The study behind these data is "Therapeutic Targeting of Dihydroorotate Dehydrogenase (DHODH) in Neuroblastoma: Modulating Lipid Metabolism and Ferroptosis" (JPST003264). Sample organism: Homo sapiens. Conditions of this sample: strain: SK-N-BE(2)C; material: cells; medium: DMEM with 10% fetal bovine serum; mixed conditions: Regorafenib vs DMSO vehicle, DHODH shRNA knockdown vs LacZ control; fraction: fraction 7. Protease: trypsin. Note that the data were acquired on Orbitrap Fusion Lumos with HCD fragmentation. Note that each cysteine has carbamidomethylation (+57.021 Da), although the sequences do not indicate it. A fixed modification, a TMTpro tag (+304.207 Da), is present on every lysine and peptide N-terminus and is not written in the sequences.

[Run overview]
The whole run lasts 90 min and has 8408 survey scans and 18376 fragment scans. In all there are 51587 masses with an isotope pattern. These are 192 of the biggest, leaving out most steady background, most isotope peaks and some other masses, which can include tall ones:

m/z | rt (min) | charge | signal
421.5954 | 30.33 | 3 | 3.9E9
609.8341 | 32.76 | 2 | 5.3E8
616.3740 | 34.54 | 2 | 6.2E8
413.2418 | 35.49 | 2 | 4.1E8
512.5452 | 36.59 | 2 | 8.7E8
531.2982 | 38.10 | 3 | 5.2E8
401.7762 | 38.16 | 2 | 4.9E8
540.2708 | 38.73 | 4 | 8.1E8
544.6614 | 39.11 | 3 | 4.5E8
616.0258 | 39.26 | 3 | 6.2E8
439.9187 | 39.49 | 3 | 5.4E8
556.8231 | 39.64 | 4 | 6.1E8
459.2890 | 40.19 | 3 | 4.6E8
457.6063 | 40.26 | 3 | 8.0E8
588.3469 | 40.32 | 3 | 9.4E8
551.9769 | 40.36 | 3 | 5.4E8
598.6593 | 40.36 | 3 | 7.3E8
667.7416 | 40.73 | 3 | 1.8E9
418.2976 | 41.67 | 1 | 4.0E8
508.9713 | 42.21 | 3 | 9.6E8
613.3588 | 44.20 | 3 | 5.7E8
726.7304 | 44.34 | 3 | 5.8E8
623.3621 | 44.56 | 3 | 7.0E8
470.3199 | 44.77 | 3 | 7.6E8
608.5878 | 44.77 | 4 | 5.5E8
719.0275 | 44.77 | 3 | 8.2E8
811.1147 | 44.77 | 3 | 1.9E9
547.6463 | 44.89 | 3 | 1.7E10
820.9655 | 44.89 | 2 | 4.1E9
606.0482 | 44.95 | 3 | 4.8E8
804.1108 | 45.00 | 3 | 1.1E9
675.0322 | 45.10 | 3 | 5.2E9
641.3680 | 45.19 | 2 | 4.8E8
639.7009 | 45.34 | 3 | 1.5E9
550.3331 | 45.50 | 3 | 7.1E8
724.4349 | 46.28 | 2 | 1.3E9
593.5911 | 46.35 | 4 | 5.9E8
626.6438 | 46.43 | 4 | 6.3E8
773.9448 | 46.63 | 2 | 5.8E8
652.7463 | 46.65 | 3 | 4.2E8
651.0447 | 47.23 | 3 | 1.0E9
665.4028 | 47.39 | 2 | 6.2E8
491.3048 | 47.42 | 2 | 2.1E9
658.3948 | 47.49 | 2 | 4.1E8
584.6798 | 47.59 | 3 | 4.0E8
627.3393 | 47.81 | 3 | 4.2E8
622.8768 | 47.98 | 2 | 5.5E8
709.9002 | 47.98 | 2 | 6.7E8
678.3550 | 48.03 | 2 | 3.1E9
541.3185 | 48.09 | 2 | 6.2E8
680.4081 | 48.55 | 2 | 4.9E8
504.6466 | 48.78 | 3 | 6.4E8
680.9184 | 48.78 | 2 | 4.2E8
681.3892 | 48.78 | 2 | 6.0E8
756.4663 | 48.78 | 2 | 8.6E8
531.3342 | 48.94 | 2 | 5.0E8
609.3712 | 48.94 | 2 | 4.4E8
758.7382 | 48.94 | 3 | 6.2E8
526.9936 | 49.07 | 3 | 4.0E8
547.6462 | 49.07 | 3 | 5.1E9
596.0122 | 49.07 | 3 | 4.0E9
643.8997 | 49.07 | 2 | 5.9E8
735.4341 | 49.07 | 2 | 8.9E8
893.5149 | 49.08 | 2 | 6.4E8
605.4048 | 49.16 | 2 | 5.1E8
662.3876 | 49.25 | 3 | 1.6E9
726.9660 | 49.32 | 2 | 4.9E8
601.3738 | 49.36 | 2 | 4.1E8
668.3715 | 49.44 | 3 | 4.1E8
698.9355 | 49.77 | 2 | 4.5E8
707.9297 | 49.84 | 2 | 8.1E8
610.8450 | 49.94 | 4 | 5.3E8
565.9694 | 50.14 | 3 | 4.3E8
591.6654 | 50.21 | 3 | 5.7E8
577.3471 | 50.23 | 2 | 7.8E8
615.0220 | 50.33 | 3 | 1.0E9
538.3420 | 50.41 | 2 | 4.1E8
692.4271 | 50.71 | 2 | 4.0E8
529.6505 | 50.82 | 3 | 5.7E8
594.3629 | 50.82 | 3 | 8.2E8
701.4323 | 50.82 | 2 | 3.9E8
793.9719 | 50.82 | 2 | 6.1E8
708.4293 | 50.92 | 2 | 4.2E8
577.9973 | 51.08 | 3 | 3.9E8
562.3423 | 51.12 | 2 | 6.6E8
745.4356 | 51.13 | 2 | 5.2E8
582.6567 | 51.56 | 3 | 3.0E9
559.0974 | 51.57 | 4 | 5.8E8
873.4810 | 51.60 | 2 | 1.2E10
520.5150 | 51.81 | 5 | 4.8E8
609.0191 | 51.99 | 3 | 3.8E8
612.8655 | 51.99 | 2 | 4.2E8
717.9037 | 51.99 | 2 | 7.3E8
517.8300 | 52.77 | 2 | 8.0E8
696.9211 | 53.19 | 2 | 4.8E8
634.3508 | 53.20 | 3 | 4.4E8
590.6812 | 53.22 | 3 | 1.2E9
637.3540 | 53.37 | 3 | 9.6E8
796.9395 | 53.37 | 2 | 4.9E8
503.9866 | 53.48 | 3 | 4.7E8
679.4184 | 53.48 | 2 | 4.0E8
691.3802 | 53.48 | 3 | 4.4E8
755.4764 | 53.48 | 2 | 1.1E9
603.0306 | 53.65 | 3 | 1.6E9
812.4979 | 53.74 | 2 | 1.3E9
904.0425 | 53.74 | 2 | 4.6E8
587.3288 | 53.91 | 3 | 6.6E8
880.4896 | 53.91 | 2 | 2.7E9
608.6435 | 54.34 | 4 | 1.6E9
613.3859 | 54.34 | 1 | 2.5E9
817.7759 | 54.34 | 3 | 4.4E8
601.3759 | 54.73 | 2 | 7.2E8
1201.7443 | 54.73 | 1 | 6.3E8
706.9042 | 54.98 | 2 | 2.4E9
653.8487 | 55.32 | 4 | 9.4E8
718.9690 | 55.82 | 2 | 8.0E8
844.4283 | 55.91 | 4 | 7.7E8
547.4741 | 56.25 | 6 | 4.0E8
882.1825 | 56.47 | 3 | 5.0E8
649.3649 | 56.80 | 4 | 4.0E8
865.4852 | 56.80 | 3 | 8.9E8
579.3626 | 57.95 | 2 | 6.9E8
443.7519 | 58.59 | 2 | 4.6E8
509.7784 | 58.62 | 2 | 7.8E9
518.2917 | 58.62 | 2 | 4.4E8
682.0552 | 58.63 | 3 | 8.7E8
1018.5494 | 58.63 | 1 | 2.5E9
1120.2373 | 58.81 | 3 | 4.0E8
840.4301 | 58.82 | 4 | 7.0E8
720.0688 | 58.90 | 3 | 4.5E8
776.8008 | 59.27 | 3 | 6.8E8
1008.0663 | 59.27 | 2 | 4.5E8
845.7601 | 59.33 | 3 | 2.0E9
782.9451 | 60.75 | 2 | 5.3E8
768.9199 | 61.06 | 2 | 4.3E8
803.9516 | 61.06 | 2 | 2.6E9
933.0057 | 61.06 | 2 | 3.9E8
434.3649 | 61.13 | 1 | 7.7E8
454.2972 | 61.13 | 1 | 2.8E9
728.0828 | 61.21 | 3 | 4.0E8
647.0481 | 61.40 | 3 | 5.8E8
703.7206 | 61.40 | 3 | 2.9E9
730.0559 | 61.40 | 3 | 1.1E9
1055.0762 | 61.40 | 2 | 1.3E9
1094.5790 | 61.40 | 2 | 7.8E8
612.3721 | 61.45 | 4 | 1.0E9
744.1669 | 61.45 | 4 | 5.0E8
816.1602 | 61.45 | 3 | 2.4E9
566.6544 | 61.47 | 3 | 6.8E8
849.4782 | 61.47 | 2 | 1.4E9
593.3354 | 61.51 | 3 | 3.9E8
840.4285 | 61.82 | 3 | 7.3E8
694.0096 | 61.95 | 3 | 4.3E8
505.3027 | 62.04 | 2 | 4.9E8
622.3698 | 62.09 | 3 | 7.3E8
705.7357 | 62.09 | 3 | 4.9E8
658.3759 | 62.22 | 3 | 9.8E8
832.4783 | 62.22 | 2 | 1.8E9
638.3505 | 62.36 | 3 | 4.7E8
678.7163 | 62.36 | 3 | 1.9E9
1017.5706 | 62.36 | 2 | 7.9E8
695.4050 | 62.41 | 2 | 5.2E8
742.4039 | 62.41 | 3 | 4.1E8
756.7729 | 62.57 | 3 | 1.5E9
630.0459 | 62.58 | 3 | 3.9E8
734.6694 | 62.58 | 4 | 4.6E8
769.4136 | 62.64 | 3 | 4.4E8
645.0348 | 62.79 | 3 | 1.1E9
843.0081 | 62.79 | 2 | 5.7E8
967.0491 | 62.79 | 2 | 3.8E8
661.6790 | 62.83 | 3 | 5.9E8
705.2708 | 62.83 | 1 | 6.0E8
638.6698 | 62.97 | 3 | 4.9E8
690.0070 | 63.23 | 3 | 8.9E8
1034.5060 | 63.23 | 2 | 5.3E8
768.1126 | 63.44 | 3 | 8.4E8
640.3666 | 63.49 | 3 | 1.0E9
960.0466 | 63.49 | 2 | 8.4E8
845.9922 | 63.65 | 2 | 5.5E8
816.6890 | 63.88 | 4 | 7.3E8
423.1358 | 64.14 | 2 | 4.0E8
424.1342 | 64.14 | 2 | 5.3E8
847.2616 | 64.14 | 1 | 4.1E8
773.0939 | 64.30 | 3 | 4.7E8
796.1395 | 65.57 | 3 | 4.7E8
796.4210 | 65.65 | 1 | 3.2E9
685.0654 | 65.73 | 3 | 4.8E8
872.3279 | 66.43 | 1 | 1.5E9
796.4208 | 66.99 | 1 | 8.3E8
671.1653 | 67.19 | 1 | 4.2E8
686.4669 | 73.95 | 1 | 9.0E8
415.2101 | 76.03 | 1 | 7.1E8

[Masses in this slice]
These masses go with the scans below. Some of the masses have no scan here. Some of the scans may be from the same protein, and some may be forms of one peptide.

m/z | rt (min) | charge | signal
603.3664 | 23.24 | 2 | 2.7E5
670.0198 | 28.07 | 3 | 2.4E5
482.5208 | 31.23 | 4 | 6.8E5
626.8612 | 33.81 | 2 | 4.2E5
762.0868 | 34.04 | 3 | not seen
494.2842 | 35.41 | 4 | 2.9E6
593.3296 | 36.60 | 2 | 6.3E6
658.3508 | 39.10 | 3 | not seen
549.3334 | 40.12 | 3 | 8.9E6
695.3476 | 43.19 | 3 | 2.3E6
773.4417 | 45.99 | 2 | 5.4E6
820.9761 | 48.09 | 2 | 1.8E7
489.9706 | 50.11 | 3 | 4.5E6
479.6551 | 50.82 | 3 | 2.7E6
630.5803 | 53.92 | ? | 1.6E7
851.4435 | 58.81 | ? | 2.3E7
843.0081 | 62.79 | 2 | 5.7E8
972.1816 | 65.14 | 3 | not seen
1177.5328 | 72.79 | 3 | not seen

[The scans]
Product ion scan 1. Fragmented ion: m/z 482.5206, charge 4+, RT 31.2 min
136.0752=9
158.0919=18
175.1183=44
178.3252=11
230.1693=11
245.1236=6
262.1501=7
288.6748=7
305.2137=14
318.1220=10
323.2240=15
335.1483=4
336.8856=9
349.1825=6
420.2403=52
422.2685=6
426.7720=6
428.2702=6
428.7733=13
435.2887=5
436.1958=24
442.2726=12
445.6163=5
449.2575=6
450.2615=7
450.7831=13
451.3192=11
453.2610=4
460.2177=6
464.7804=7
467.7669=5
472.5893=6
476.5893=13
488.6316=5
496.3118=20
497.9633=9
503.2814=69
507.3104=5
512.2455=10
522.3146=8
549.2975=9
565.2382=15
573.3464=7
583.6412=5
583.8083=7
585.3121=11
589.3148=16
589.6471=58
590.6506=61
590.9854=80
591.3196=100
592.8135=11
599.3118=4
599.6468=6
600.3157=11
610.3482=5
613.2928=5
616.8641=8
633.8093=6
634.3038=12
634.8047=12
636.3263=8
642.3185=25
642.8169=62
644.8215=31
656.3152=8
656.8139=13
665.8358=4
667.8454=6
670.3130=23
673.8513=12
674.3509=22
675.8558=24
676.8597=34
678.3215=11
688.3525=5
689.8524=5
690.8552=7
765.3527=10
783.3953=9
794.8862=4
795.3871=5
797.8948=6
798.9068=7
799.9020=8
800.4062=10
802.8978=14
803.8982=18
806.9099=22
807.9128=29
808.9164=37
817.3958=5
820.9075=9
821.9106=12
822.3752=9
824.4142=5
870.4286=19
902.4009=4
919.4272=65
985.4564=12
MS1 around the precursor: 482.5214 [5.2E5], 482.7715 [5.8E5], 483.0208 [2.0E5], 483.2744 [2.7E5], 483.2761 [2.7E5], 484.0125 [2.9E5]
Candidate: DKRPGSLETCR [secure, 99%]
Protein: CWF19-like protein 2 (CWF19L2, Q2TBE0)
Fragment assignments: y10³⁺ at 503.2814; y8 at 919.4272; b1 at 420.2403; y1 at 175.1183; y3 at 436.1958; b3-NH3²⁺ at 496.3118; y1-NH3 at 158.0919; y4 at 565.2382; tag ion at 305.2137; y5 at 678.3215; y2-NH3 at 318.1220; y6 at 765.3527; b3³⁺ at 336.8856; y7 at 822.3752; b8³⁺ at 497.9633; b6-NH3²⁺ at 616.8641; b5-NH3²⁺ at 573.3464; y8²⁺ at 460.2177; b2²⁺ at 426.7720; y8-NH3 at 902.4009; y2 at 335.1483
Looks chimeric with: RDSLGTYSSR, 3+, precursor 482.59. Ions: y2 at 262.1501; y3 at 349.1825; y4 at 512.2455; y5 at 613.2928; y6 at 670.3130; y7 at 783.3953; y8 at 870.4286; y9 at 985.4564

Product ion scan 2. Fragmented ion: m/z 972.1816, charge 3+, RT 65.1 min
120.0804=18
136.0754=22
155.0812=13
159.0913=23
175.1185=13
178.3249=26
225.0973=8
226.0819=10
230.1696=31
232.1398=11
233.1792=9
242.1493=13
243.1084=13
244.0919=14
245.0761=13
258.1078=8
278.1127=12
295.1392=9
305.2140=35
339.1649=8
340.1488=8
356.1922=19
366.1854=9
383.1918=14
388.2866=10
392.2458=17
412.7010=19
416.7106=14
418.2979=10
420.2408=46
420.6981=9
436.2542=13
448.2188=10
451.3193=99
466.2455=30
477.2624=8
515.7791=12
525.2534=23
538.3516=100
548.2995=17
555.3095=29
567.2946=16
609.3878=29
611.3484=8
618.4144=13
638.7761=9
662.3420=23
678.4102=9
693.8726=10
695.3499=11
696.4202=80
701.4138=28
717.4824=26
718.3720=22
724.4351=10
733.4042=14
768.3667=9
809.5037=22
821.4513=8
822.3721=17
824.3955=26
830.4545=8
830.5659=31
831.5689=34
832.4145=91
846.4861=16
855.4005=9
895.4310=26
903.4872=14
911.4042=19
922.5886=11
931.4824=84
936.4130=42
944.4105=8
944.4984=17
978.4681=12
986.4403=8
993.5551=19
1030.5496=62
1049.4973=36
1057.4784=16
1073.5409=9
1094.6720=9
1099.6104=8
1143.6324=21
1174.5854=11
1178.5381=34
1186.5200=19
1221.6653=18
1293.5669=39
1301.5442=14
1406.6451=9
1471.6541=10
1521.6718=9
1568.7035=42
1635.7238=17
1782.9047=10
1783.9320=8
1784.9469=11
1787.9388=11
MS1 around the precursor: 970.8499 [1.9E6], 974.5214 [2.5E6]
Candidate: SYYNVVLQNILETENEYSK [secure, 99%]
Protein: Rho guanine nucleotide exchange factor 7 (ARHGEF7, Q14155)
Fragment assignments: y2 at 538.3516; y1 at 451.3193; b4 at 832.4145; b5 at 931.4824; b6 at 1030.5496; tag ion at 305.2140; b2 at 555.3095; y3 at 701.4138; b3 at 718.3720; immonium Y at 136.0754; b7 at 1143.6324; int(LQN) at 356.1922; b1 at 392.2458; y5 at 944.4984; a5 at 903.4872; y7 at 1174.5854; y6 at 1073.5409; y4 at 830.4545

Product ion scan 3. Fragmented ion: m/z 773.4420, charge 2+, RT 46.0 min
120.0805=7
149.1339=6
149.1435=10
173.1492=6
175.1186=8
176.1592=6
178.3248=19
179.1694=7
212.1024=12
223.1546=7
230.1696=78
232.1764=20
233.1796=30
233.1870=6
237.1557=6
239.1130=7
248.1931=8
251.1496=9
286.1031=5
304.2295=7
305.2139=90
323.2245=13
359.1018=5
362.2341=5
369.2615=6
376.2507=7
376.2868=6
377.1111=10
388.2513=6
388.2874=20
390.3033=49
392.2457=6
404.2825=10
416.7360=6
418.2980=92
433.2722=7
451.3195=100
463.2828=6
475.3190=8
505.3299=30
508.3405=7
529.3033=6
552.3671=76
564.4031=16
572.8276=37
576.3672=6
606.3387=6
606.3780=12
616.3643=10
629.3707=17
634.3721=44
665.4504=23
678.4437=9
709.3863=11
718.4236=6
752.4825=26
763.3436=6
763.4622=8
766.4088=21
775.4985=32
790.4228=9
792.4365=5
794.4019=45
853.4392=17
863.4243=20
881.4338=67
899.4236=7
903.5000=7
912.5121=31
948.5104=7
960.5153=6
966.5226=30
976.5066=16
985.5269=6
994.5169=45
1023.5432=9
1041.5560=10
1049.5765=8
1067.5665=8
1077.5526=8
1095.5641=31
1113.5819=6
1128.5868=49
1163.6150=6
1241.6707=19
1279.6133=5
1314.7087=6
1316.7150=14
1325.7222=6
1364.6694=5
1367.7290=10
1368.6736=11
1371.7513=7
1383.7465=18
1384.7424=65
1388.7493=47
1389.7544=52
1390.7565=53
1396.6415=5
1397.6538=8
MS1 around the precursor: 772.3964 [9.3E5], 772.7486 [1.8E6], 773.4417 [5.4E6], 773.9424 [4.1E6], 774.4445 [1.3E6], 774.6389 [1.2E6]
Candidate: LSECSLTK [secure, 99%]
Protein: Pseudouridylate synthase 7 homolog (PUS7, Q96PZ0)
Fragment assignments: y1 at 451.3195; b1 at 418.2980; tag ion at 305.2139; y2 at 552.3671; b5 at 881.4338; a1 at 390.3033; y7 at 1128.5868; b6 at 994.5169; b4 at 794.4019; b3 at 634.3721; y5 at 912.5121; b7 at 1095.5641; b2 at 505.3299; a6 at 966.5226; y4 at 752.4825; y3 at 665.4504; a4 at 766.4088; b5-H2O at 863.4243; a5 at 853.4392; b6-H2O at 976.5066; a3 at 606.3780; b3-H2O at 616.3643; int(SEC) at 377.1111; y6 at 1041.5560; y6-H2O at 1023.5432; a7 at 1067.5665; b7-H2O at 1077.5526; int(SEC-H2O) at 359.1018

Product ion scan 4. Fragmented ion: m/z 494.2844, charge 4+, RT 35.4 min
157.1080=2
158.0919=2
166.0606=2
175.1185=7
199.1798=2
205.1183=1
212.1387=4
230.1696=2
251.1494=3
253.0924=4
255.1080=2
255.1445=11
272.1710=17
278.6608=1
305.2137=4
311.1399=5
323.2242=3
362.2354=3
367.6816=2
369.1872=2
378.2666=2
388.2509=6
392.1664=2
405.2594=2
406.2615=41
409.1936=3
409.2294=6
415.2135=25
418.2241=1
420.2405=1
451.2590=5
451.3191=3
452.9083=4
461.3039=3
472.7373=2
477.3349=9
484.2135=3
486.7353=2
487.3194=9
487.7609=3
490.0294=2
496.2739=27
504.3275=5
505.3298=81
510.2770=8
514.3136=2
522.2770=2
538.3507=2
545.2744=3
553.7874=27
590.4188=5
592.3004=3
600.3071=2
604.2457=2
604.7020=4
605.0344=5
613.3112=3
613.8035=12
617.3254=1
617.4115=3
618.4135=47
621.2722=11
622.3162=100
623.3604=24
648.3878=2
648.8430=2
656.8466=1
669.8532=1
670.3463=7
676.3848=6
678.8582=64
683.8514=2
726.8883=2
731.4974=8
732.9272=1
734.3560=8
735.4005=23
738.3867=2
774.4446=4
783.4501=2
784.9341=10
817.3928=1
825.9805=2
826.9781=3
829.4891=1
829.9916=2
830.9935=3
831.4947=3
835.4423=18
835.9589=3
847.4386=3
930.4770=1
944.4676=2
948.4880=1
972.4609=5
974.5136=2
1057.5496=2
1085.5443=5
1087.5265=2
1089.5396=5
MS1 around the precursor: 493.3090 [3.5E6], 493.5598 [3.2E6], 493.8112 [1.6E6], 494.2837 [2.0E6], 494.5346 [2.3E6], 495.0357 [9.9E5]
Candidate: TVIIHDRPDITHPR [secure, 99%]
Protein: SAFB-like transcription modulator (SLTM, Q9NWH9)
Fragment assignments: y10²⁺ at 622.3162; b2 at 505.3298; y11²⁺ at 678.8582; b3 at 618.4135; b1 at 406.2615; y8²⁺ at 496.2739; y9²⁺ at 553.7874; y10³⁺ at 415.2135; y5 at 623.3604; y12²⁺ at 735.4005; y7 at 835.4423; y2 at 272.1710; y10-NH3²⁺ at 613.8035; y2-NH3 at 255.1445; y13²⁺ at 784.9341; b2-H2O at 487.3194; a2 at 477.3349; b4 at 731.4974; y4 at 510.2770; y1 at 175.1185; y11-NH3²⁺ at 670.3463; y3 at 409.2294; b9²⁺ at 676.3848; a3 at 590.4188; y9-NH3 at 1089.5396; b9³⁺ at 451.2590; tag ion at 305.2137; y11³⁺ at 452.9083; b11-H2O²⁺ at 774.4446; int(HD) at 253.0924; y10-H2O²⁺ at 613.3112; y9-NH3²⁺ at 545.2744; int(IH) at 251.1494; int(HDR) at 409.1936; y8-NH3²⁺ at 487.7609; int(DRPD) at 484.2135; y8-NH3 at 974.5136; y12-NH3²⁺ at 726.8883; b11²⁺ at 783.4501; a1 at 378.2666; int(IHDR) at 522.2770; int(DRP) at 369.1872; y6 at 738.3867; y1-H2O at 157.1080; y1-NH3 at 158.0919; prec-NH3⁴⁺ at 490.0294; y7²⁺ at 418.2241; y3²⁺ at 205.1183; y11-H2O²⁺ at 669.8532; b10²⁺ at 732.9272

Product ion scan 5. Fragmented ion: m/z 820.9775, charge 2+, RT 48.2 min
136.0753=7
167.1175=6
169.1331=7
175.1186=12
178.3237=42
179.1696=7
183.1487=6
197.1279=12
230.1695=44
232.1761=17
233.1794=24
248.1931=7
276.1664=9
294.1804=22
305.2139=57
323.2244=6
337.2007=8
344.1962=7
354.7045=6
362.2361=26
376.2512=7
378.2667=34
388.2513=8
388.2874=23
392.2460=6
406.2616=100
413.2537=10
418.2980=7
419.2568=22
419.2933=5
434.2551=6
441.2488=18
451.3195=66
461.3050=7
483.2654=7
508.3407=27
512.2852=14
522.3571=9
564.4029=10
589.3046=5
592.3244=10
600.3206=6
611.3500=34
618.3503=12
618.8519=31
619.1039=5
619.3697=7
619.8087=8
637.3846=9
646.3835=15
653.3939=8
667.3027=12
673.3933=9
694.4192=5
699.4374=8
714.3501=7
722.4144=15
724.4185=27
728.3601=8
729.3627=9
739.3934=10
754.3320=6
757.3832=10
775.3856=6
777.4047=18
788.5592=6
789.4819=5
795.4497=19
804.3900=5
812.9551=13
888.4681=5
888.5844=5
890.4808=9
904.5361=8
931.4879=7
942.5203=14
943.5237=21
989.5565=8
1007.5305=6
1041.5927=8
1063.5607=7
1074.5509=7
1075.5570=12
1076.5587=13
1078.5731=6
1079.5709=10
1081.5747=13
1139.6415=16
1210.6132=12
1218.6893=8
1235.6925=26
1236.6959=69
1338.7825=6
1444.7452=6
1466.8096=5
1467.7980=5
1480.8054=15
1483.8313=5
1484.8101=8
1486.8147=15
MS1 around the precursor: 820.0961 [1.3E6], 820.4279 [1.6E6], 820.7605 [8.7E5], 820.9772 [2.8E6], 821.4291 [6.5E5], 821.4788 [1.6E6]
Candidate: TPPVFASEGK [secure, 99%]
Protein: Pseudouridylate synthase 7 homolog (PUS7, Q96PZ0)
Fragment assignments: b1 at 406.2616; y1 at 451.3195; tag ion at 305.2139; a1 at 378.2667; y2 at 508.3407; y4 at 724.4185; y9 at 1235.6925; int(PPV) at 294.1804; y5 at 795.4497; int(PPVF) at 441.2488; int(PPVFA) at 512.2852; y6 at 942.5203; y9²⁺ at 618.3503; y3 at 637.3846; b4 at 699.4374; y7 at 1041.5927; y3-H2O at 619.3697; int(PVF) at 344.1962

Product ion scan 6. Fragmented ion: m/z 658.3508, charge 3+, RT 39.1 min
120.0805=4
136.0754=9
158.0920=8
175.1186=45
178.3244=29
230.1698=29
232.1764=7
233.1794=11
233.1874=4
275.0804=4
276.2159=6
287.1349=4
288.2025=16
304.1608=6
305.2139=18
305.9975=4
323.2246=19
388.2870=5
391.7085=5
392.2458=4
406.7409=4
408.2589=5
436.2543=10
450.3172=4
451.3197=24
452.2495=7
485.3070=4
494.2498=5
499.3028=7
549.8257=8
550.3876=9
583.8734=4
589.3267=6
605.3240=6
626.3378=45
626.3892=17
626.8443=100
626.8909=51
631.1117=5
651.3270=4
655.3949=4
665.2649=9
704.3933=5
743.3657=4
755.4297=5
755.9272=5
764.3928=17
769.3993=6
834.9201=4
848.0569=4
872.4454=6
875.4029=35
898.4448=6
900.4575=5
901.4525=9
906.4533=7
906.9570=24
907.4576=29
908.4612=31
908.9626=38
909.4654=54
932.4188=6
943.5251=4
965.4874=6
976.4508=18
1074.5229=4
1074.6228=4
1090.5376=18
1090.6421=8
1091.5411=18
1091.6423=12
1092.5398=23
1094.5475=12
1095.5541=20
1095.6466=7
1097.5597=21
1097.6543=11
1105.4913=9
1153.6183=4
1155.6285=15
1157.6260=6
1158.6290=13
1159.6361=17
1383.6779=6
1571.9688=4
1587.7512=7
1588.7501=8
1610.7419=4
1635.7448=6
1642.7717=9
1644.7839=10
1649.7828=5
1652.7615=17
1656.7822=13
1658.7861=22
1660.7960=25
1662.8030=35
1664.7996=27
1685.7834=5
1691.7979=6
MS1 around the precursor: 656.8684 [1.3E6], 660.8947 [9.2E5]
Candidate: MKETPLSNCER [probable, 90%]
Protein: Exosome complex component RRP45 (EXOSC9, Q06265)
Fragment assignments: y1 at 175.1186; y7 at 875.4029; tag ion at 305.2139; y8 at 976.4508; b1 at 436.2543; y5 at 665.2649; y9 at 1105.4913; b4²⁺ at 549.8257; y1-NH3 at 158.0920; b3²⁺ at 499.3028; y2 at 304.1608; y10²⁺ at 769.3993; a1 at 408.2589; b8²⁺ 13C at 755.9272; b8²⁺ at 755.4297; y2-NH3 at 287.1349

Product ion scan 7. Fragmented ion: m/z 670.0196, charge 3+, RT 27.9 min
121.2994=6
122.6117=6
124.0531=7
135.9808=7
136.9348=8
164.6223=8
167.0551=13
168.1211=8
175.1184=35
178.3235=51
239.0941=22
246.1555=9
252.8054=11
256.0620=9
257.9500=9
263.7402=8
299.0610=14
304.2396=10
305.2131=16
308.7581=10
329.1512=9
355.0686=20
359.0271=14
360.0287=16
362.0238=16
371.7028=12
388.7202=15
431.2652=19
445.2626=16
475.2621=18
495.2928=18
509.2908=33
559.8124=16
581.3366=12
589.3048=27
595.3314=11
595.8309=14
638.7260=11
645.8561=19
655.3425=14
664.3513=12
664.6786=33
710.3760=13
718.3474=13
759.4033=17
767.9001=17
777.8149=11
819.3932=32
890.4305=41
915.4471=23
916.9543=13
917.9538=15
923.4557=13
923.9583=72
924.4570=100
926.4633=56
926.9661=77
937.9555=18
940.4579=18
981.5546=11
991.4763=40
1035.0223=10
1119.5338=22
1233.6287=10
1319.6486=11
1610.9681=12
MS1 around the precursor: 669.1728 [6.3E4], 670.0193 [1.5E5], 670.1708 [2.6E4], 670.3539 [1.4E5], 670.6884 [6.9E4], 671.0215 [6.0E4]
Candidate: RNNSLQTATENTQAR [secure, 99%]
Protein: FK506-binding protein 15 (FKBP15, Q5T1M5)
Fragment assignments: y8 at 890.4305; y9 at 991.4763; y1 at 175.1184; b6²⁺ at 509.2908; y7 at 819.3932; y5 at 589.3048; y10 at 1119.5338; b9²⁺ at 645.8561; y4 at 475.2621; b4-NH3 at 759.4033; tag ion at 305.2131; b5²⁺ at 445.2626; b7²⁺ at 559.8124; b4²⁺ at 388.7202; b8²⁺ 13C at 595.8309; y6 at 718.3474; b10²⁺ at 710.3760; prec-NH3³⁺ at 664.3513; y12 at 1319.6486; b8²⁺ at 595.3314; y2 at 246.1555

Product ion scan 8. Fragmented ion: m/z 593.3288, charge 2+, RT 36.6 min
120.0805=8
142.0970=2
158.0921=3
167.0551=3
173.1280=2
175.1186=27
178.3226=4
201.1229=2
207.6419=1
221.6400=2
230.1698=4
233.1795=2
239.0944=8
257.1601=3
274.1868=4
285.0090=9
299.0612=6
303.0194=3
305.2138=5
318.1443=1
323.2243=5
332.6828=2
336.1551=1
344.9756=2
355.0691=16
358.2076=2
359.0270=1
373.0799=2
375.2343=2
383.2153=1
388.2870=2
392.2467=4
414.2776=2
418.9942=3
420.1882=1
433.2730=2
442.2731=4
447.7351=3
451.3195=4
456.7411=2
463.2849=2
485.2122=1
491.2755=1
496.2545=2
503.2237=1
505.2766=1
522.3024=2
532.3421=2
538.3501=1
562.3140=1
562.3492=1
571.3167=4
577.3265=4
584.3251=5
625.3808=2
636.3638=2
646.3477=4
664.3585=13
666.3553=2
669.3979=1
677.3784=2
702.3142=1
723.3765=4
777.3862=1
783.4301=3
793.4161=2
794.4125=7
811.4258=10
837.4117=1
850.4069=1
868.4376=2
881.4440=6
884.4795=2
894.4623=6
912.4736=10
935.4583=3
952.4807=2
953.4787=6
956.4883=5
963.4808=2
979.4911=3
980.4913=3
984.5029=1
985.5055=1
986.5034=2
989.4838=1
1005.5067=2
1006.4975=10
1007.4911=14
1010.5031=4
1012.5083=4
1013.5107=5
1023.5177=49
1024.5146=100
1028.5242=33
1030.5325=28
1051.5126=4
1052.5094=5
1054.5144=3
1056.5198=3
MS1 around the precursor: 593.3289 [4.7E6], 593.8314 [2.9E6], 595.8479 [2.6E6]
Candidate: SQGSVTFR [probable, 90%]
Protein: Zinc finger protein 140 (ZNF140, P52738)
Fragment assignments: y1 at 175.1186; b4 at 664.3585; immonium F at 120.0805; y7 at 794.4125; prec-H2O²⁺ at 584.3251; tag ion at 305.2138; b4-H2O at 646.3477; b3 at 577.3265; b1 at 392.2467; y1-NH3 at 158.0921; a4 at 636.3638; y4 at 522.3024; y6 at 666.3553; y4-NH3 at 505.2766; y7-NH3 at 777.3862

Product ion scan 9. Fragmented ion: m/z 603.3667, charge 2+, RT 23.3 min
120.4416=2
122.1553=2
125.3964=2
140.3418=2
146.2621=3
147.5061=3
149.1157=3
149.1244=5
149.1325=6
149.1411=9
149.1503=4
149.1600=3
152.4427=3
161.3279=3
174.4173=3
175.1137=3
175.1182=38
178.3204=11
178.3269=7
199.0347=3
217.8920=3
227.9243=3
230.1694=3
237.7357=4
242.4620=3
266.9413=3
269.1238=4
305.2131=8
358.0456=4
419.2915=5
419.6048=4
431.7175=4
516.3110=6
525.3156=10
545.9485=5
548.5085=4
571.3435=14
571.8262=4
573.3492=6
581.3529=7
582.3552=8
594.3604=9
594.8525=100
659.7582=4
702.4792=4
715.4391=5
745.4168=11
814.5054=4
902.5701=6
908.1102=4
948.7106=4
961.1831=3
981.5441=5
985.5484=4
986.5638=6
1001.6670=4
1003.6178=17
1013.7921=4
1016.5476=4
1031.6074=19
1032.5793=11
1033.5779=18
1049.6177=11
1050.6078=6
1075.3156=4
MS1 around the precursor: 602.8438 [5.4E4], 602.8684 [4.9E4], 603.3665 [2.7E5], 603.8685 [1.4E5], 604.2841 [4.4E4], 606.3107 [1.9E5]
Candidate: no peptide assigned

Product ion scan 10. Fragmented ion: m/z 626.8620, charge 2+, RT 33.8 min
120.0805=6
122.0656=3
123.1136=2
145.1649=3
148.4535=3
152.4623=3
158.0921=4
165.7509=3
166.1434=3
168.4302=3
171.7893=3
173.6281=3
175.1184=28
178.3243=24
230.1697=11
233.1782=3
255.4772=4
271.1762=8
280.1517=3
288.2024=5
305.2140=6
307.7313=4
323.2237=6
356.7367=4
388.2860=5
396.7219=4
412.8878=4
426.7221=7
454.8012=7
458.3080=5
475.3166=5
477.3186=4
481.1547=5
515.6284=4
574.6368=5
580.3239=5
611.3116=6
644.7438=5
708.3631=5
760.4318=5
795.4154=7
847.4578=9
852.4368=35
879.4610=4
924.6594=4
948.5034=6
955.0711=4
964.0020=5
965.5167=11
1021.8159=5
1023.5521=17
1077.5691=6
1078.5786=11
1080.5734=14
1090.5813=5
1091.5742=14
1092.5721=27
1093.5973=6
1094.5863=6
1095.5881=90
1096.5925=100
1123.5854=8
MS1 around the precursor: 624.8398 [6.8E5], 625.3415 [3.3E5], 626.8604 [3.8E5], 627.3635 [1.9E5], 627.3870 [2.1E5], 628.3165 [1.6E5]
Candidate: TSSSQGIIR [secure, 99%]
Protein: Cytoskeleton-associated protein 2 (CKAP2, Q8WWK9)
Fragment assignments: b6 at 852.4368; y1 at 175.1184; b7 at 965.5167; y8 at 847.4578; y2-NH3 at 271.1762; b5 at 795.4154; tag ion at 305.2140; y2 at 288.2024; y7 at 760.4318; b3 at 580.3239; y4 at 458.3080; y1-NH3 at 158.0921

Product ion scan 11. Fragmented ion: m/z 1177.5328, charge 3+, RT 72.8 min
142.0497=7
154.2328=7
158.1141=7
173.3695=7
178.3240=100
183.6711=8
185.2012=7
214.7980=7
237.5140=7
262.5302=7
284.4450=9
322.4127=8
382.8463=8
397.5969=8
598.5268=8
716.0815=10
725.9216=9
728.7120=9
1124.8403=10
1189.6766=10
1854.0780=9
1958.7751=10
Candidate: no reliable match

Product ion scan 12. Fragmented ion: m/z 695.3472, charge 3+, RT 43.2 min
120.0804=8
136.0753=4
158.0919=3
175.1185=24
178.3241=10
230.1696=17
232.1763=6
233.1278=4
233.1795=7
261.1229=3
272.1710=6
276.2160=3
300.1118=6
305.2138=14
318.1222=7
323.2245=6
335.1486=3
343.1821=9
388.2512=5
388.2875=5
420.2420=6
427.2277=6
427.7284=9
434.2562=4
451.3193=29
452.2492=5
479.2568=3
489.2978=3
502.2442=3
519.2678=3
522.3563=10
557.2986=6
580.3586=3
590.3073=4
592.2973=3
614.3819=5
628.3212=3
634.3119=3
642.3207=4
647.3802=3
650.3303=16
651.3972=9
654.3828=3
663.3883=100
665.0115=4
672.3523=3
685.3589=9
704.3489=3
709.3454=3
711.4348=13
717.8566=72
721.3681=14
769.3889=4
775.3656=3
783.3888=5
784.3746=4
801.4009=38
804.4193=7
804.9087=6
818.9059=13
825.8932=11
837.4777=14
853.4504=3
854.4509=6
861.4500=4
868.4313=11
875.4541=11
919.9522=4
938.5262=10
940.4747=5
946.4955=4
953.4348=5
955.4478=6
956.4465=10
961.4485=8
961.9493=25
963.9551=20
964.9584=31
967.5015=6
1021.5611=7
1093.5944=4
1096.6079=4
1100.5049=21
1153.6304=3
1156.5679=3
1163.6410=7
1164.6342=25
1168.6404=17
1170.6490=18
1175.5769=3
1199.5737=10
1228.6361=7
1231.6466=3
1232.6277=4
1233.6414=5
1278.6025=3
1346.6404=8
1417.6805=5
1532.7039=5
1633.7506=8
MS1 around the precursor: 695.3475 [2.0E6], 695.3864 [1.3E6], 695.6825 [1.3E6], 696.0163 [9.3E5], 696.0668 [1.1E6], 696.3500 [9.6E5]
Candidate: ETDAFVCRPNAALCR [secure, 99%]
Protein: Cytoskeleton-associated protein 2 (CKAP2, Q8WWK9)
Fragment assignments: y12²⁺ at 717.8566; y7 at 801.4009; y1 at 175.1185; y9-NH3 at 1100.5049; b3 at 650.3303; b4 at 721.3681; tag ion at 305.2138; b12²⁺ at 818.9059; b13²⁺ at 875.4541; y14²⁺ at 825.8932; b5 at 868.4313; y10-NH3 at 1199.5737; y14-NH3 at 1633.7506; y11-NH3 at 1346.6404; immonium F at 120.0804; y2-NH3 at 318.1222; b6 at 967.5015; y12-NH3 at 1417.6805; y8-NH3 at 940.4747; y13-NH3 at 1532.7039; b11²⁺ at 783.3888; b8²⁺ at 642.3207; b1 at 434.2562; y7-NH3 at 784.3746; y5 at 590.3073; y13²⁺ at 775.3656; y12-NH3²⁺ at 709.3454; y4 at 519.2678; y1-NH3 at 158.0919; y2 at 335.1486; y6 at 704.3489; y8²⁺ at 479.2568; y4-NH3 at 502.2442

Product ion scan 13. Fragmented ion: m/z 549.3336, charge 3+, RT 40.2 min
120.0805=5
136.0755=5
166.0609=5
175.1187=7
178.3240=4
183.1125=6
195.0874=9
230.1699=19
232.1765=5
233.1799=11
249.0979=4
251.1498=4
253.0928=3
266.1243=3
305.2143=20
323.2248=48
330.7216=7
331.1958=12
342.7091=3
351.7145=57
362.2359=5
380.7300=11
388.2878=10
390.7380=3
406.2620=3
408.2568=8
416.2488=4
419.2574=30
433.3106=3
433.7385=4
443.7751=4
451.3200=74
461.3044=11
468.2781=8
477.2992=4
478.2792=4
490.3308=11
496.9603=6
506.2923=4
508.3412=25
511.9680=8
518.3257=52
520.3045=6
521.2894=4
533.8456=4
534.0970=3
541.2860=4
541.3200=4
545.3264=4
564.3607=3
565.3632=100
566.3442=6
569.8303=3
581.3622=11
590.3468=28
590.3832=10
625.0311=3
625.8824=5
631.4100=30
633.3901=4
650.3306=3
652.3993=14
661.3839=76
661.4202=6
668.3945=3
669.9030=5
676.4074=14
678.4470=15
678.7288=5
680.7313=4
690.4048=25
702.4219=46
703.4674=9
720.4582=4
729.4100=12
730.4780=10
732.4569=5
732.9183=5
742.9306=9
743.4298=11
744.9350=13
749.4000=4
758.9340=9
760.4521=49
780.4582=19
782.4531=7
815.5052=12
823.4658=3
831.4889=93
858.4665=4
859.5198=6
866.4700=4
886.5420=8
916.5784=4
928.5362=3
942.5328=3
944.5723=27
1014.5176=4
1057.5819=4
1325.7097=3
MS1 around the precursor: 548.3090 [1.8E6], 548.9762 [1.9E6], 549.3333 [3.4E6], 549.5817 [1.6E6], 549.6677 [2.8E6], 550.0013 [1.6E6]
Candidate: GVEAVAIHGGK [secure, 99%]
Protein: Probable ATP-dependent RNA helicase DDX41 (DDX41, Q9UJV9)
Fragment assignments: y3 at 565.3632; b6 at 831.4889; b4 at 661.3839; y1 at 451.3200; y4²⁺ at 351.7145; b5 at 760.4521; y4 at 702.4219; b3 at 590.3468; b7 at 944.5723; y2 at 508.3412; tag ion at 305.2143; y5 at 815.5052; b2 at 461.3044; y2-H2O at 490.3308; int(HG) at 195.0874; y5²⁺ at 408.2568; y6 at 886.5420; b1 at 362.2359; a5 at 732.4569; a4 at 633.3901; int(IH) at 251.1498; b8²⁺ at 541.3200; y6²⁺ at 443.7751; a7 at 916.5784; b9²⁺ at 569.8303; a2 at 433.3106

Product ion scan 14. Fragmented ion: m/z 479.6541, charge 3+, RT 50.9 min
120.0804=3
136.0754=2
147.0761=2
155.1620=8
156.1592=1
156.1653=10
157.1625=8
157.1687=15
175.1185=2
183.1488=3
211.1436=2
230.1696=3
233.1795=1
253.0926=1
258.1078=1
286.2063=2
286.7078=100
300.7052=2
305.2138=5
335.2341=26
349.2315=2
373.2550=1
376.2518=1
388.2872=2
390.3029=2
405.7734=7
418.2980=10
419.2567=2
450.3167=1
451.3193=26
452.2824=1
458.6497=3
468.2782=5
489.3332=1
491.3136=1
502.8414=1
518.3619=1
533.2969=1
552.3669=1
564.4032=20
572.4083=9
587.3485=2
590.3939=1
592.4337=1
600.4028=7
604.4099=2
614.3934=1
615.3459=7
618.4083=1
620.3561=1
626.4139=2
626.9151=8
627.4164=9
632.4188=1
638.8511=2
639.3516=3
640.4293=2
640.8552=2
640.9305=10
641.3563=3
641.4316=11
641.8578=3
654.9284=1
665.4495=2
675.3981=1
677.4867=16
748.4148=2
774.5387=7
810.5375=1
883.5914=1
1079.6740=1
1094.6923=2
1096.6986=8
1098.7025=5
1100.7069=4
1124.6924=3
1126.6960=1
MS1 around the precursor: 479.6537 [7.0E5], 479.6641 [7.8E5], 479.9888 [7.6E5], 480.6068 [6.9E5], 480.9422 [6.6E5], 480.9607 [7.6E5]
Candidate: unassigned

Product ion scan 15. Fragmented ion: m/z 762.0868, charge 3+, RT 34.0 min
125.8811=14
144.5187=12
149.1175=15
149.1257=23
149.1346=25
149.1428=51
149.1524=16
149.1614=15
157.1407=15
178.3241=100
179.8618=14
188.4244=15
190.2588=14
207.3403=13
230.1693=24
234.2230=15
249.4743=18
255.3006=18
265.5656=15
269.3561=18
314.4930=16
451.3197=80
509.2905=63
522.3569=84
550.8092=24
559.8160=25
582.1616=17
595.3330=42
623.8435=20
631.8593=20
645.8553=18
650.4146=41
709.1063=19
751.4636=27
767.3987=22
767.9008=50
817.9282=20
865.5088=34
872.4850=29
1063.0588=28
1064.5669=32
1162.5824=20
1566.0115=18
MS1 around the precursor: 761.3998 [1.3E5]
Candidate: RNNSLQTATENTQAK [secure, 99%]
Protein: a variant or close relative of FK506-binding protein 15 (FKBP15, Q5T1M5)
Fragment assignments: y2 at 522.3569; y1 at 451.3197; b6²⁺ at 509.2905; b8²⁺ at 595.3330; y3 at 650.4146; y5 at 865.5088; b5-NH3 at 872.4850; y4 at 751.4636; b7²⁺ at 559.8160; b7-H2O²⁺ at 550.8092; b11²⁺ at 767.3987; b12²⁺ at 817.9282; b9²⁺ at 645.8553

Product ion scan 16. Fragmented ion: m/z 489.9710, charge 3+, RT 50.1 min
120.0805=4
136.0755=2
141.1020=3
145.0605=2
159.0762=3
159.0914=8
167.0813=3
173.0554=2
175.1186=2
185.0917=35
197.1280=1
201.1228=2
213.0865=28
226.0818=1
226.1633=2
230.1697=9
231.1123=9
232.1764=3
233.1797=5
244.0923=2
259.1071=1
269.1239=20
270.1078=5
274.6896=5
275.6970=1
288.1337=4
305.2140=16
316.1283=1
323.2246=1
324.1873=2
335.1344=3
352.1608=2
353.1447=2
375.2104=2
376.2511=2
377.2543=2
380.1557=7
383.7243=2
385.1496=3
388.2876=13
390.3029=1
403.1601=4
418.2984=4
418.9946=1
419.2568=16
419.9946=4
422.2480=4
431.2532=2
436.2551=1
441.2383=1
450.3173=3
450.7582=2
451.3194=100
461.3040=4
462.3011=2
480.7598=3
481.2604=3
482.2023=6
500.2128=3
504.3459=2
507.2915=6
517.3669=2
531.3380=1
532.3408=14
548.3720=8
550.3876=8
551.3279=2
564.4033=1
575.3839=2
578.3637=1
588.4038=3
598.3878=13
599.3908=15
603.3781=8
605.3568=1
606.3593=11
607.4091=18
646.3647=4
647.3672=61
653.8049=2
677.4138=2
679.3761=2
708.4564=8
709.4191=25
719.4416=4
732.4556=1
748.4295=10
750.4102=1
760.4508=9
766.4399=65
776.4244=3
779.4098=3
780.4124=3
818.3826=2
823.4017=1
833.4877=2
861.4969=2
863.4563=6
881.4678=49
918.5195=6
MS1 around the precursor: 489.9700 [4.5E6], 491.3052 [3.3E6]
Candidate: NLDITGVK [secure, 99%]
Protein: SAFB-like transcription modulator (SLTM, Q9NWH9)
Fragment assignments: y1 at 451.3194; b3 at 647.3672; y3 at 607.4091; tag ion at 305.2140; b1 at 419.2568; b2 at 532.3408; b4 at 760.4508; y2 at 550.3876; y4 at 708.4564; b6 at 918.5195; b5 at 861.4969; y1²⁺ at 226.1633; a2 at 504.3459; a4 at 732.4556; y2²⁺ at 275.6970

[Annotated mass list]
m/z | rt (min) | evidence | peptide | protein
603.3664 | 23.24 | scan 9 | not assigned | -
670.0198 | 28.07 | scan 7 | RNNSLQTATENTQAR | FKBP15
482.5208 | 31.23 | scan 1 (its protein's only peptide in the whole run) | DKRPGSLETCR | CWF19L2 (rests on one peptide)
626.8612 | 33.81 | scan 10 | TSSSQGIIR | CKAP2
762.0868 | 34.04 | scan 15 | RNNSLQTATENTQAK | a variant or close relative of FKBP15
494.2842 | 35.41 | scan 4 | TVIIHDRPDITHPR | SLTM
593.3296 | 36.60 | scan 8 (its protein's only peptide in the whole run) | SQGSVTFR | ZNF140 (rests on one peptide)
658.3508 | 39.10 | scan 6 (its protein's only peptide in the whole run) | MKETPLSNCER | EXOSC9 (rests on one peptide)
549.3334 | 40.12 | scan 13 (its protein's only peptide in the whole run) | GVEAVAIHGGK | DDX41 (rests on one peptide)
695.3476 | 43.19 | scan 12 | ETDAFVCRPNAALCR | CKAP2
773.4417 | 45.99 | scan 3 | LSECSLTK | PUS7
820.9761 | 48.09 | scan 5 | TPPVFASEGK | PUS7
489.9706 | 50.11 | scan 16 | NLDITGVK | SLTM
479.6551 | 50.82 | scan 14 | not assigned | -
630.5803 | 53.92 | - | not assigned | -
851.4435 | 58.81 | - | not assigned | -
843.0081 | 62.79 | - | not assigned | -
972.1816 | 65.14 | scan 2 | SYYNVVLQNILETENEYSK | ARHGEF7
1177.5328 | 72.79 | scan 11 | not assigned | -

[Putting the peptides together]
- Scans 3 and 5: 2 peptides of Pseudouridylate synthase 7 homolog (PUS7, Q96PZ0). These scans cover residues 35-42 and 610-619 of its 661 residues.
- Scans 4 and 16: 2 peptides of SAFB-like transcription modulator (SLTM, Q9NWH9). These scans cover residues 38-45 and 855-868 of its 1034 residues.
- Scans 7 and 15: 2 peptides of FK506-binding protein 15 (FKBP15, Q5T1M5) or of its close relatives.
- Scans 10 and 12: 2 peptides of Cytoskeleton-associated protein 2 (CKAP2, Q8WWK9). These scans cover residues 302-310 and 661-675 of its 683 residues.